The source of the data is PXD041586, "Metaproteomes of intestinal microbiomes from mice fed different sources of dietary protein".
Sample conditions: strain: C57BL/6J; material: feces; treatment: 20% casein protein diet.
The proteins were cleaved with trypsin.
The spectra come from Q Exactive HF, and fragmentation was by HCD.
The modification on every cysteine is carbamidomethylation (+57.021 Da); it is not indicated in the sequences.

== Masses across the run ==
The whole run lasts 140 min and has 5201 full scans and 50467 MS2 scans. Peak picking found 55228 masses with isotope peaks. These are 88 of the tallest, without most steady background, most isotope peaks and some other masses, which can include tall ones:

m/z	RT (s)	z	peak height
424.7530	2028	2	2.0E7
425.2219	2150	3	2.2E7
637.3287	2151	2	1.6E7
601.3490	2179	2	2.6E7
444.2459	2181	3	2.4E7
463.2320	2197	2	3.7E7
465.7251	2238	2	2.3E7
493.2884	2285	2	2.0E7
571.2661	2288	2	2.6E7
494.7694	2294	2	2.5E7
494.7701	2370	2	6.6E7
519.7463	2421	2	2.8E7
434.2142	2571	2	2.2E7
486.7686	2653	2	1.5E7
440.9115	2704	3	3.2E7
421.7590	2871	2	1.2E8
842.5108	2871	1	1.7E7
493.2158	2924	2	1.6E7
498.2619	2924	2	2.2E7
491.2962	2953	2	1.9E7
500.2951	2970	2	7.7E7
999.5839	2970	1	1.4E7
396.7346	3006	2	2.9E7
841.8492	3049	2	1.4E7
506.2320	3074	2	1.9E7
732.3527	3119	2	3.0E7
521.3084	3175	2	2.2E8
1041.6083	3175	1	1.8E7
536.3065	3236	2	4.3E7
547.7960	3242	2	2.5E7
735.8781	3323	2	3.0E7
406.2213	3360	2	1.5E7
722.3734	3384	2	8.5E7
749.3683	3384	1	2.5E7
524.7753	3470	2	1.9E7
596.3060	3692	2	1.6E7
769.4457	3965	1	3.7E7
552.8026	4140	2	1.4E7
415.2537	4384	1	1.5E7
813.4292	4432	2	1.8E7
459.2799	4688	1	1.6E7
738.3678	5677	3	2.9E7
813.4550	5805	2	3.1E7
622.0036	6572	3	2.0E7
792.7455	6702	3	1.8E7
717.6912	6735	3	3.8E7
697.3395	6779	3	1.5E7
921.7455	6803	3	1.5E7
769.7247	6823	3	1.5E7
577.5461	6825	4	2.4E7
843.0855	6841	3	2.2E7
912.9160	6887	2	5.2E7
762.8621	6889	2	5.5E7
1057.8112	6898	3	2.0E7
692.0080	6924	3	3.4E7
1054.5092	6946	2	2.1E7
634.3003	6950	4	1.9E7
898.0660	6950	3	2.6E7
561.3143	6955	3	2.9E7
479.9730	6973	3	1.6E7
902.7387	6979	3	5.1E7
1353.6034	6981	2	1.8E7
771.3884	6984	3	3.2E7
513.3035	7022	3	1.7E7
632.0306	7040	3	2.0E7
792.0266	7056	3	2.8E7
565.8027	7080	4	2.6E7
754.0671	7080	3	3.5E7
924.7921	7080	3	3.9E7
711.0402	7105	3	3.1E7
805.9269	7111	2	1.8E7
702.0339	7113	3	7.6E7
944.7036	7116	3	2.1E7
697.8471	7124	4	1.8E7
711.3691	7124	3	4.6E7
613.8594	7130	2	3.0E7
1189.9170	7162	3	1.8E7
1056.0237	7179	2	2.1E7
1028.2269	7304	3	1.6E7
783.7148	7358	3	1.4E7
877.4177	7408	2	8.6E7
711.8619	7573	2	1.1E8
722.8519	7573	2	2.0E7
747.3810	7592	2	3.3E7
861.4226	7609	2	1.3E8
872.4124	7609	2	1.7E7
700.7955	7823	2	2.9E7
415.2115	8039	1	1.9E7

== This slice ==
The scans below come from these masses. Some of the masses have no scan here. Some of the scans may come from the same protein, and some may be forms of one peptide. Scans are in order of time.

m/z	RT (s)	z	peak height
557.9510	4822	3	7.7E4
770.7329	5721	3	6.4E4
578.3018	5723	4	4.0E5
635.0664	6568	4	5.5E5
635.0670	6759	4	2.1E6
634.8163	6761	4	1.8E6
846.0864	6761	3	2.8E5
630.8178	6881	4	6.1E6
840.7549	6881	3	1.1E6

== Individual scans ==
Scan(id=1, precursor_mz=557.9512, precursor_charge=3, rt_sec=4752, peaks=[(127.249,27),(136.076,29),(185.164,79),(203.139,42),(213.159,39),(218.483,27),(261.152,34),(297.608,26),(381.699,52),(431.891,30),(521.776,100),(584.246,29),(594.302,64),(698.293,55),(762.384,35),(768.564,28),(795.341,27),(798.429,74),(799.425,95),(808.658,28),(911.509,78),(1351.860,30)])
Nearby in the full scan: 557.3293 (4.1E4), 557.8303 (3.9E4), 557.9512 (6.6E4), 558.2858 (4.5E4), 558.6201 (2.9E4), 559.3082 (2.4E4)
Interpreted peaks:
261.152 → y2 +NK
594.302 → y4 +FW
762.384 → y6 +PA
381.699 → y6++
213.159 → b2 +VI
185.164 → a2
698.293 → int(PVEEEN)
Best match: VIPVEEENPAFWNK
Estimated confidence: 0.90
Runners-up: -
Protein: Intestinal-type alkaline phosphatase (Iap, P24822, Mus musculus)

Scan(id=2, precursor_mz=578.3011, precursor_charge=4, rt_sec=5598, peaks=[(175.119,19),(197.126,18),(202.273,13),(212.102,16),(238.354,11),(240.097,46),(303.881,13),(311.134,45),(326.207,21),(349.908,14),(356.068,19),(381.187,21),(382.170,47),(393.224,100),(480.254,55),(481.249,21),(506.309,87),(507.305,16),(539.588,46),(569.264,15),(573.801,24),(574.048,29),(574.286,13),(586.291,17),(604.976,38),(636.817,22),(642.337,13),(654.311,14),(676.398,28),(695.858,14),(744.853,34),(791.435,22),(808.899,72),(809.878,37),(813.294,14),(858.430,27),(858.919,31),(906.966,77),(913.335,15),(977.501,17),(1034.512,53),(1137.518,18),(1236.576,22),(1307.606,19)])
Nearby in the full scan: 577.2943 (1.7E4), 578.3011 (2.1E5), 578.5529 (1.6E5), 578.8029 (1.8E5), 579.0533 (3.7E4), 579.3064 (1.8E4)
Interpreted peaks:
175.119 → y1 +R
393.224 → y3 +FA
506.309 → y4 +I
676.398 → y6 +VA
791.435 → y7 +D
977.501 → y9 +GE
1034.512 → y10 +G
586.291 → y11++ +H
636.817 → y12++ +T
744.853 → y14++ +SE
808.899 → y15++ +K
858.430 → y16++ +V
906.966 → y17++ +P
604.976 → y17+++
695.858 → b14++
240.097 → b2-NH3
311.134 → b3-NH3
381.187 → b4-H2O
382.170 → b4-NH3
480.254 → b5-H2O
481.249 → b5-NH3
858.919 → b17-NH3++
573.801 → precursor-H2O++++
574.048 → precursor-NH3++++
197.126 → int(VP)
Best match: QQAAVPVKSETHGGEDVAIFAR
Estimated confidence: 0.99
Runners-up: -
Protein: a variant or close relative of Intestinal-type alkaline phosphatase (Iap, P24822, Mus musculus)

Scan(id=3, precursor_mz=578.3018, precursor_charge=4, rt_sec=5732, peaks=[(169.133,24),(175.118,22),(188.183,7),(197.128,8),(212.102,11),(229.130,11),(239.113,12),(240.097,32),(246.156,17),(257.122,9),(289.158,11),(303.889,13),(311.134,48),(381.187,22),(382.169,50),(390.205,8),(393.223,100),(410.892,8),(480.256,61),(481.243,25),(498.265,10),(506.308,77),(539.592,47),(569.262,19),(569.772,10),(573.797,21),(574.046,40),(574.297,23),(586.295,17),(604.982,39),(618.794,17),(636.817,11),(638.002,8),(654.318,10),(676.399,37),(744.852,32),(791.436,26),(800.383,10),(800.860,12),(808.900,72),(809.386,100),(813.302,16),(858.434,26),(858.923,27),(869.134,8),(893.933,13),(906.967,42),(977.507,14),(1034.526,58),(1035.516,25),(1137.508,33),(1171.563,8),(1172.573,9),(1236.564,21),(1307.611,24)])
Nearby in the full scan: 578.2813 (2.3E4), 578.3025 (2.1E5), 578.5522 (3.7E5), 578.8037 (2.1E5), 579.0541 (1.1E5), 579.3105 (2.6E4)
Same precursor as scan 2, but 2 min later. The peaks in common include scan 2's y10, y11++, y12++, y14++, y15++, y16++, y17++ and y17+++.
Interpreted peaks:
175.118 → y1 +R
246.156 → y2 +A
393.223 → y3 +F
506.308 → y4 +I
791.436 → y7 +DVA
977.507 → y9 +GE
1034.526 → y10 +G
1171.563 → y11 +H
586.295 → y11++
636.817 → y12++ +T
744.852 → y14++ +SE
808.900 → y15++ +K
858.434 → y16++ +V
906.967 → y17++ +P
604.982 → y17+++
638.002 → y18+++ +V
257.122 → b2 +QQ
498.265 → b5 +AAV
800.383 → y15-NH3++
239.113 → b2-H2O
240.097 → b2-NH3
311.134 → b3-NH3
381.187 → b4-H2O
382.169 → b4-NH3
480.256 → b5-H2O
481.243 → b5-NH3
809.386 → b16-NH3++
858.923 → b17-NH3++
893.933 → b18-H2O++
229.130 → a2
573.797 → precursor-H2O++++
574.046 → precursor-NH3++++
169.133 → int(VP-CO)
197.128 → int(VP)
574.297 → precursor-NH3++++ 13C
1172.573 → y11 13C
Best match: QQAAVPVKSETHGGEDVAIFAR
Estimated confidence: 0.99
Runners-up: -
Protein: a variant or close relative of Intestinal-type alkaline phosphatase (Iap, P24822, Mus musculus)

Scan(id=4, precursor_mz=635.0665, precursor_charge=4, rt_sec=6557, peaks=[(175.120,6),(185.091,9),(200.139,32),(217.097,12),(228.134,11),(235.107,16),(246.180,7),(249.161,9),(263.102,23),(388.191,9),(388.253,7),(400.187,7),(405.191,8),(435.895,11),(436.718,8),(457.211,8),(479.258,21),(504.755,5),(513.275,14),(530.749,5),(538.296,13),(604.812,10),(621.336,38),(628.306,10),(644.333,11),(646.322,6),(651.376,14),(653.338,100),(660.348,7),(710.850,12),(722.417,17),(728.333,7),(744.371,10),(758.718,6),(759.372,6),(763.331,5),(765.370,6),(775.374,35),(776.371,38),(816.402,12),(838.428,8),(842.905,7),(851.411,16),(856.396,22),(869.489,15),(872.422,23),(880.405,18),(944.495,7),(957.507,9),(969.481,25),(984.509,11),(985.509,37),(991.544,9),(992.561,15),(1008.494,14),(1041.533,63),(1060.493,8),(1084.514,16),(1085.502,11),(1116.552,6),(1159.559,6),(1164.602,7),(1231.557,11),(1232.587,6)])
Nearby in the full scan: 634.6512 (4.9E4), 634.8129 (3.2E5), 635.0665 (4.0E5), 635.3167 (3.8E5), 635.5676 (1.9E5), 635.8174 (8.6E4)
Interpreted peaks:
246.180 → y2 +VK
388.253 → y4 +AA
765.370 → y7 +M[Oxidation]TE
880.405 → y8 +D
1008.494 → y9 +K
504.755 → y9++
604.812 → y11++ +SL
653.338 → y12++ +P
435.895 → y12+++
710.850 → y13++ +D
776.371 → y14++ +M
758.718 → y20+++
263.102 → b2 +FD
660.348 → b5 +IQR
775.374 → b6 +D
388.191 → b6++
872.422 → b7 +P
436.718 → b7++
985.509 → b8 +L
1116.552 → b9 +M
816.402 → y8-CH4SO
944.495 → y9-CH4SO
621.336 → y12-CH4SO++
644.333 → y12-H2O++
744.371 → y14-CH4SO++
235.107 → a2
957.507 → a8
185.091 → int(PS)
457.211 → int(DPLM)
513.275 → int(DIQR)
Best match: FDIQRDPLMDPSLKDM[Oxidation]TEAAVK isolated at M+1
Estimated confidence: 0.99
Runners-up: -
Protein: a variant or close relative of Intestinal-type alkaline phosphatase (Iap, P24822, Mus musculus)

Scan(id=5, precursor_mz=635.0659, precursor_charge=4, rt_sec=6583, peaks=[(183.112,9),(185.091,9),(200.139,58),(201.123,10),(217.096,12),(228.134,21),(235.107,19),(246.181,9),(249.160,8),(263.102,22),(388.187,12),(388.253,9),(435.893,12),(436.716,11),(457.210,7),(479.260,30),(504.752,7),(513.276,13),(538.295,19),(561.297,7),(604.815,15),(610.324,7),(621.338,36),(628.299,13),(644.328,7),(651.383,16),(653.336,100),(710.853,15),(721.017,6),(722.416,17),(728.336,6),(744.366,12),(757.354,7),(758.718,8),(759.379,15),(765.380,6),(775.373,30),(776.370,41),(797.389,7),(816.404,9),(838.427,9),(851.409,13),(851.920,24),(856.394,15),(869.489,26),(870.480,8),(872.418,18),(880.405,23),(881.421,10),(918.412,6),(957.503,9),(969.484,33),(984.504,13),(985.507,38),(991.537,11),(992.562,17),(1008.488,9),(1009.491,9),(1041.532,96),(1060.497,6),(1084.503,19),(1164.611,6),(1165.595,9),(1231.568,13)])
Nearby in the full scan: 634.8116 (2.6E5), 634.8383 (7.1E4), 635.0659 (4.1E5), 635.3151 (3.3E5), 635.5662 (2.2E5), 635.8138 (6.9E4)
Interpreted peaks:
246.181 → y2 +VK
388.253 → y4 +AA
765.380 → y7 +M[Oxidation]TE
880.405 → y8 +D
1008.488 → y9 +K
504.752 → y9++
561.297 → y10++ +L
604.815 → y11++ +S
653.336 → y12++ +P
435.893 → y12+++
710.853 → y13++ +D
776.370 → y14++ +M
721.017 → y19+++
758.718 → y20+++ +I
263.102 → b2 +FD
775.373 → b6
388.187 → b6++
872.418 → b7 +P
436.716 → b7++
985.507 → b8 +L
1231.568 → b10 +MD
797.389 → b21+++
816.404 → y8-CH4SO
621.338 → y12-CH4SO++
644.328 → y12-H2O++
757.354 → b6-H2O
235.107 → a2
183.112 → int(SL-H2O)
185.091 → int(PS)
201.123 → int(SL)
457.210 → int(DPLM)
513.276 → int(DIQR)
1009.491 → y9 13C
Best match: FDIQRDPLMDPSLKDM[Oxidation]TEAAVK isolated at M+1
Estimated confidence: 0.99
Runners-up: -
Protein: a variant or close relative of Intestinal-type alkaline phosphatase (Iap, P24822, Mus musculus)

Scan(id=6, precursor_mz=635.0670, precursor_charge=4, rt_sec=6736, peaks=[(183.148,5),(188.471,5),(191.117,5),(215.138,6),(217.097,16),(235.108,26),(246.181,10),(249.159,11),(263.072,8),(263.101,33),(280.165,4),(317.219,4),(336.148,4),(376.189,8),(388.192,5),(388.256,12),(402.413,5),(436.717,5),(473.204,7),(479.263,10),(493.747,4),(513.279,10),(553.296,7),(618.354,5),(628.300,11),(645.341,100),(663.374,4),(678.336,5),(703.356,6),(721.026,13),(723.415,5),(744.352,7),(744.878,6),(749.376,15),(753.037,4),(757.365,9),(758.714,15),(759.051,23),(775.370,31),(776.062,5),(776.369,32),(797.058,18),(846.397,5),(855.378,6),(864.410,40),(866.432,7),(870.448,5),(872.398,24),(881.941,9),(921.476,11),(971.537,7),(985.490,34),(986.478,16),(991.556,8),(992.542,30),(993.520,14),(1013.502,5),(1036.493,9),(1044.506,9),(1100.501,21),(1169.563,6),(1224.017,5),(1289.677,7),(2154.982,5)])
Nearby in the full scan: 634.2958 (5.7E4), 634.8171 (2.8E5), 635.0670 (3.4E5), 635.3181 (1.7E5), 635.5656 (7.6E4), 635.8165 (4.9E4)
Interpreted peaks:
246.181 → y2 +VK
317.219 → y3 +A
388.256 → y4 +A
618.354 → y6 +TE
749.376 → y7 +M
864.410 → y8 +D
553.296 → y10++ +LK
1289.677 → y12 +PS
645.341 → y12++
776.369 → y14++ +M[Oxidation]D
678.336 → y18+++
721.026 → y19+++ +Q
758.714 → y20+++ +I
797.058 → y21+++ +D
263.101 → b2 +FD
376.189 → b3 +I
775.370 → b6 +QRD
388.192 → b6++
436.717 → b7++ +P
846.397 → y8-H2O
757.365 → b6-H2O
235.108 → a2
473.204 → int(DPLM[Oxidation])
513.279 → int(DIQR)
759.051 → y20+++ 13C
Best match: FDIQRDPLM[Oxidation]DPSLKDMTEAAVK isolated at M+1
Estimated confidence: 0.99
Runners-up: -
Protein: a variant or close relative of Intestinal-type alkaline phosphatase (Iap, P24822, Mus musculus)

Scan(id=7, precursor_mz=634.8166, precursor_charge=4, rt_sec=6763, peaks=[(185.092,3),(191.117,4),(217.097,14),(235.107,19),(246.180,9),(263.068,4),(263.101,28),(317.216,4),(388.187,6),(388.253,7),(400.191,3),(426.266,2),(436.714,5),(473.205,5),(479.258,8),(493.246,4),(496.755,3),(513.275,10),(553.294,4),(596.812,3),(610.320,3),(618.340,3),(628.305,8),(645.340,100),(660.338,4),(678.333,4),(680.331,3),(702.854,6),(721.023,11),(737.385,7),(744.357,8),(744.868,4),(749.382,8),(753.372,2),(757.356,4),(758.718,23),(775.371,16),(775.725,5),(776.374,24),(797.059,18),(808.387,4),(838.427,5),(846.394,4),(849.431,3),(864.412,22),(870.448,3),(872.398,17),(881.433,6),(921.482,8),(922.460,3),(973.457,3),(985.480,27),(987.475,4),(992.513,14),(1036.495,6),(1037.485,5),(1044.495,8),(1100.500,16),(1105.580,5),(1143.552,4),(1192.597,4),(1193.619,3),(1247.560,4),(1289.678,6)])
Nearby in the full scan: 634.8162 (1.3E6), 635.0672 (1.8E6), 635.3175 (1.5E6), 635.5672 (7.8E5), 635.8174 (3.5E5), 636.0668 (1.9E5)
Interpreted peaks:
246.180 → y2 +VK
317.216 → y3 +A
388.253 → y4 +A
618.340 → y6 +TE
749.382 → y7 +M
864.412 → y8 +D
992.513 → y9 +K
496.755 → y9++
1105.580 → y10 +L
553.294 → y10++
596.812 → y11++ +S
1289.678 → y12 +P
645.340 → y12++
702.854 → y13++ +D
776.374 → y14++ +M[Oxidation]
881.433 → y16++ +PL
678.333 → y18+++ +RD
721.023 → y19+++ +Q
758.718 → y20+++ +I
797.059 → y21+++ +D
263.101 → b2 +FD
660.338 → b5 +IQR
775.371 → b6 +D
388.187 → b6++
436.714 → b7++ +P
1247.560 → b10 +LM[Oxidation]D
846.394 → y8-H2O
757.356 → b6-H2O
235.107 → a2
185.092 → int(PS)
263.068 → int(M[Oxidation]D)
400.191 → int(QRD)
426.266 → int(PSLK)
473.205 → int(DPLM[Oxidation])
513.275 → int(DIQR)
Best match: FDIQRDPLM[Oxidation]DPSLKDMTEAAVK
Estimated confidence: 0.99
Runners-up: -
Protein: a variant or close relative of Intestinal-type alkaline phosphatase (Iap, P24822, Mus musculus)

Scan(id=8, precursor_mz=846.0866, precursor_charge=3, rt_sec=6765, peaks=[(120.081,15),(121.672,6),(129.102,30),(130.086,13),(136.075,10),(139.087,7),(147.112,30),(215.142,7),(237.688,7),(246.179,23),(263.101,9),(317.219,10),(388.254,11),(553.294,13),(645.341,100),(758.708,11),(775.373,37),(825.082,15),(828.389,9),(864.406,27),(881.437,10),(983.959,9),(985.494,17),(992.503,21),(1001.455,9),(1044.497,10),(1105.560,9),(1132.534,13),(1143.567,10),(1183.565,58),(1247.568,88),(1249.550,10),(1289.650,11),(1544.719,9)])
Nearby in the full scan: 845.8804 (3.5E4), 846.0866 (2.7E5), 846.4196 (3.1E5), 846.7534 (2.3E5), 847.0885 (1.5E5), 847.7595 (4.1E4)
The same neutral mass as scan 7, at another charge and at about the same time. The peaks in common include scan 7's y2, y3, y4, y8, y9, y10++, y12++ and y16++.
Interpreted peaks:
147.112 → y1 +K
246.179 → y2 +V
317.219 → y3 +A
388.254 → y4 +A
864.406 → y8
992.503 → y9 +K
553.294 → y10++ +L
645.341 → y12++ +PS
881.437 → y16++
263.101 → b2 +FD
775.373 → b6
985.494 → b8 +PL
1132.534 → b9 +M[Oxidation]
1247.568 → b10 +D
1544.719 → b13 +PSL
129.102 → y1-H2O
130.086 → y1-NH3
1183.565 → b10-CH4SO
1001.455 → b17-H2O++
120.081 → immonium F
Best match: FDIQRDPLM[Oxidation]DPSLKDMTEAAVK
Estimated confidence: 0.99
Runners-up: -
Protein: a variant or close relative of Intestinal-type alkaline phosphatase (Iap, P24822, Mus musculus)

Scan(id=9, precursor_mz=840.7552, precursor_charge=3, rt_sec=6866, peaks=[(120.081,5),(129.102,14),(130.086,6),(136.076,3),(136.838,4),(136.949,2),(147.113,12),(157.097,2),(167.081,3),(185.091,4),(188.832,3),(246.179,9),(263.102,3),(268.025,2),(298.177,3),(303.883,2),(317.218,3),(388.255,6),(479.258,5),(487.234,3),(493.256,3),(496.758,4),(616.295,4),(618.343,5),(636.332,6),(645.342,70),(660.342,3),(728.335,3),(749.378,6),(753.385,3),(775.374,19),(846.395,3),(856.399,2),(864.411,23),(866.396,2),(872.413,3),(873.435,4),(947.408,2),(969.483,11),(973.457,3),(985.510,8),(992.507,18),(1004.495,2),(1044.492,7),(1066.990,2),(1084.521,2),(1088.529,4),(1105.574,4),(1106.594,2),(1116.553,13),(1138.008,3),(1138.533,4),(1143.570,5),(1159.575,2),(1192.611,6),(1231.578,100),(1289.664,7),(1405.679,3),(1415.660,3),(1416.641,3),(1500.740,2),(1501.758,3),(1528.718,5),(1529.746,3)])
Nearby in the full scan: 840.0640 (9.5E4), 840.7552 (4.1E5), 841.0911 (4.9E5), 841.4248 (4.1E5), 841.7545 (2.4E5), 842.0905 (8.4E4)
Against scan 7, the neutral mass is about 15.99 Da lighter. Shared peaks include scan 7's y6, y7, y8, y9, y9++, y10, y12 and y12++. Shifted by that mass, divided by the ion's charge: scan 7's b10 to 1231.578, y16++ to 873.435, y20+++ to 753.385.
Interpreted peaks:
147.113 → y1 +K
246.179 → y2 +V
317.218 → y3 +A
388.255 → y4 +A
618.343 → y6 +TE
749.378 → y7 +M
864.411 → y8 +D
992.507 → y9 +K
496.758 → y9++
1105.574 → y10 +L
1192.611 → y11 +S
1289.664 → y12 +P
645.342 → y12++
873.435 → y16++
753.385 → y20+++
263.102 → b2 +FD
660.342 → b5 +IQR
775.374 → b6 +D
872.413 → b7 +P
985.510 → b8 +L
493.256 → b8++
1116.553 → b9 +M
1231.578 → b10 +D
616.295 → b10++
1415.660 → b12 +PS
1528.718 → b13 +L
1066.990 → b18++
129.102 → y1-H2O
130.086 → y1-NH3
846.395 → y8-H2O
636.332 → y12-H2O++
1500.740 → a13
157.097 → int(PS-CO)
167.081 → int(PS-H2O)
185.091 → int(PS)
298.177 → int(PSL)
120.081 → immonium F
Best match: FDIQRDPLMDPSLKDMTEAAVK
Estimated confidence: 0.99
Runners-up: -
Protein: a variant or close relative of Intestinal-type alkaline phosphatase (Iap, P24822, Mus musculus)

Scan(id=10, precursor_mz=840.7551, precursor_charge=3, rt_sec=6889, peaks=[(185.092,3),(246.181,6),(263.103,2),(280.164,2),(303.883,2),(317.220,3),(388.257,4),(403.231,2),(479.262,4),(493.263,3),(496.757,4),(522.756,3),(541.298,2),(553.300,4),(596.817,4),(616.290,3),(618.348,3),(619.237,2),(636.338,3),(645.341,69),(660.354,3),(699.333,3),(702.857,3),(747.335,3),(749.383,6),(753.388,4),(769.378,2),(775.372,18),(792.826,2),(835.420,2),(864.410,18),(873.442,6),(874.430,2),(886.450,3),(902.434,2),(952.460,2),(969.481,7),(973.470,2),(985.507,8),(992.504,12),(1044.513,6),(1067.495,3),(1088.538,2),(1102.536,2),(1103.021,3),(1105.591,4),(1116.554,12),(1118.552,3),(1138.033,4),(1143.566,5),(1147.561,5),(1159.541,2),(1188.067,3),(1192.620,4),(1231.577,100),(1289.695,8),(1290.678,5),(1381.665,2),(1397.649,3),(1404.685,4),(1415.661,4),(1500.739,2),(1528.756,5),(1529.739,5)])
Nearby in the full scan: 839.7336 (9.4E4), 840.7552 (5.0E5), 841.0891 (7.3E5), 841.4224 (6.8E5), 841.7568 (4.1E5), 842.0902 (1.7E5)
The same precursor as scan 9 and at about the same time. Shared peaks include scan 9's y8, y9, y9++, y10, y11, y12++, y16++ and y20+++.
Interpreted peaks:
246.181 → y2 +VK
317.220 → y3 +A
388.257 → y4 +A
618.348 → y6 +TE
749.383 → y7 +M
864.410 → y8 +D
992.504 → y9 +K
496.757 → y9++
1105.591 → y10 +L
553.300 → y10++
1192.620 → y11 +S
596.817 → y11++
1289.695 → y12 +P
645.341 → y12++
1404.685 → y13 +D
702.857 → y13++
873.442 → y16++ +PLM
753.388 → y20+++
263.103 → b2 +FD
660.354 → b5 +IQR
775.372 → b6 +D
985.507 → b8 +PL
493.263 → b8++
1116.554 → b9 +M
1231.577 → b10 +D
616.290 → b10++
1415.661 → b12 +PS
1528.756 → b13 +L
886.450 → b15++ +KD
1102.536 → b19++
1138.033 → b20++ +A
636.338 → y12-H2O++
1397.649 → b12-H2O
699.333 → b12-H2O++
185.092 → int(PS)
541.298 → int(PSLKD)
Best match: FDIQRDPLMDPSLKDMTEAAVK
Estimated confidence: 0.99
Runners-up: -
Protein: a variant or close relative of Intestinal-type alkaline phosphatase (Iap, P24822, Mus musculus)

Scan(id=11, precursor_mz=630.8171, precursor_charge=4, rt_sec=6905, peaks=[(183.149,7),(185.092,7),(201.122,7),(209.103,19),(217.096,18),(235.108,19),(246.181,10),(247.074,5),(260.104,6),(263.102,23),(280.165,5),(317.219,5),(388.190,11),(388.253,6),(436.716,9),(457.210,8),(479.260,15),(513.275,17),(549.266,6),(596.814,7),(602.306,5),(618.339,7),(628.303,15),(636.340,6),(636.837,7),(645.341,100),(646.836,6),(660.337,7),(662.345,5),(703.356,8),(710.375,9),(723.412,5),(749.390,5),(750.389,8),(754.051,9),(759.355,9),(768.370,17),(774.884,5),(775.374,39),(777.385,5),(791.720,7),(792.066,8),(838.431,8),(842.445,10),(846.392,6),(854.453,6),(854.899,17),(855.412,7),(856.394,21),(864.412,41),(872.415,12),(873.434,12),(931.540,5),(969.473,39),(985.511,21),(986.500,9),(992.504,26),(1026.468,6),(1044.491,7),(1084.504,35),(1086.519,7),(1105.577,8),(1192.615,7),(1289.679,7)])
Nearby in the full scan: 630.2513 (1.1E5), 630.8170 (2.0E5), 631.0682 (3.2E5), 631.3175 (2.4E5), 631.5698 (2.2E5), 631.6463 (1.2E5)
The same neutral mass as scan 10, at another charge and at about the same time. The peaks in common include scan 10's y8, y9, y10, y11, y11++, y12, y12++ and y16++.
Interpreted peaks:
246.181 → y2 +VK
317.219 → y3 +A
388.253 → y4 +A
618.339 → y6 +TE
749.390 → y7 +M
864.412 → y8 +D
992.504 → y9 +K
1105.577 → y10 +L
1192.615 → y11 +S
596.814 → y11++
1289.679 → y12 +P
645.341 → y12++
768.370 → y14++ +MD
873.434 → y16++ +PL
791.720 → y21+++
263.102 → b2 +FD
660.337 → b5 +IQR
775.374 → b6 +D
388.190 → b6++
872.415 → b7 +P
436.716 → b7++
985.511 → b8 +L
792.066 → b21+++
846.392 → y8-H2O
636.340 → y12-H2O++
636.837 → y12-NH3++
855.412 → b7-NH3
235.108 → a2
185.092 → int(PS)
201.122 → int(SL)
247.074 → int(MD)
457.210 → int(DPLM)
513.275 → int(DIQR)
Best match: FDIQRDPLMDPSLKDMTEAAVK
Estimated confidence: 0.99
Runners-up: -
Protein: a variant or close relative of Intestinal-type alkaline phosphatase (Iap, P24822, Mus musculus)

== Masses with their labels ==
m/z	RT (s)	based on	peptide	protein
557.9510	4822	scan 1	VIPVEEENPAFWNK	Iap
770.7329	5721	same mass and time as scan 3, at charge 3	QQAAVPVKSETHGGEDVAIFAR	a variant or close relative of Iap
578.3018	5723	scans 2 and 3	QQAAVPVKSETHGGEDVAIFAR	a variant or close relative of Iap
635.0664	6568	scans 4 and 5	FDIQRDPLMDPSLKDM[Oxidation]TEAAVK isolated at M+1	a variant or close relative of Iap
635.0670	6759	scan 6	FDIQRDPLM[Oxidation]DPSLKDMTEAAVK isolated at M+1	a variant or close relative of Iap
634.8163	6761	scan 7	FDIQRDPLM[Oxidation]DPSLKDMTEAAVK	a variant or close relative of Iap
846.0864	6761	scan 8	FDIQRDPLM[Oxidation]DPSLKDMTEAAVK	a variant or close relative of Iap
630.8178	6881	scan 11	FDIQRDPLMDPSLKDMTEAAVK	a variant or close relative of Iap
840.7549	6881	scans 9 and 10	FDIQRDPLMDPSLKDMTEAAVK	a variant or close relative of Iap

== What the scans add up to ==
- Scans 1, 2, 3, 4, 5, 6, 7, 8, 9, 10 and 11: 3 peptides of Intestinal-type alkaline phosphatase (Iap, P24822, Mus musculus) or of its close relatives.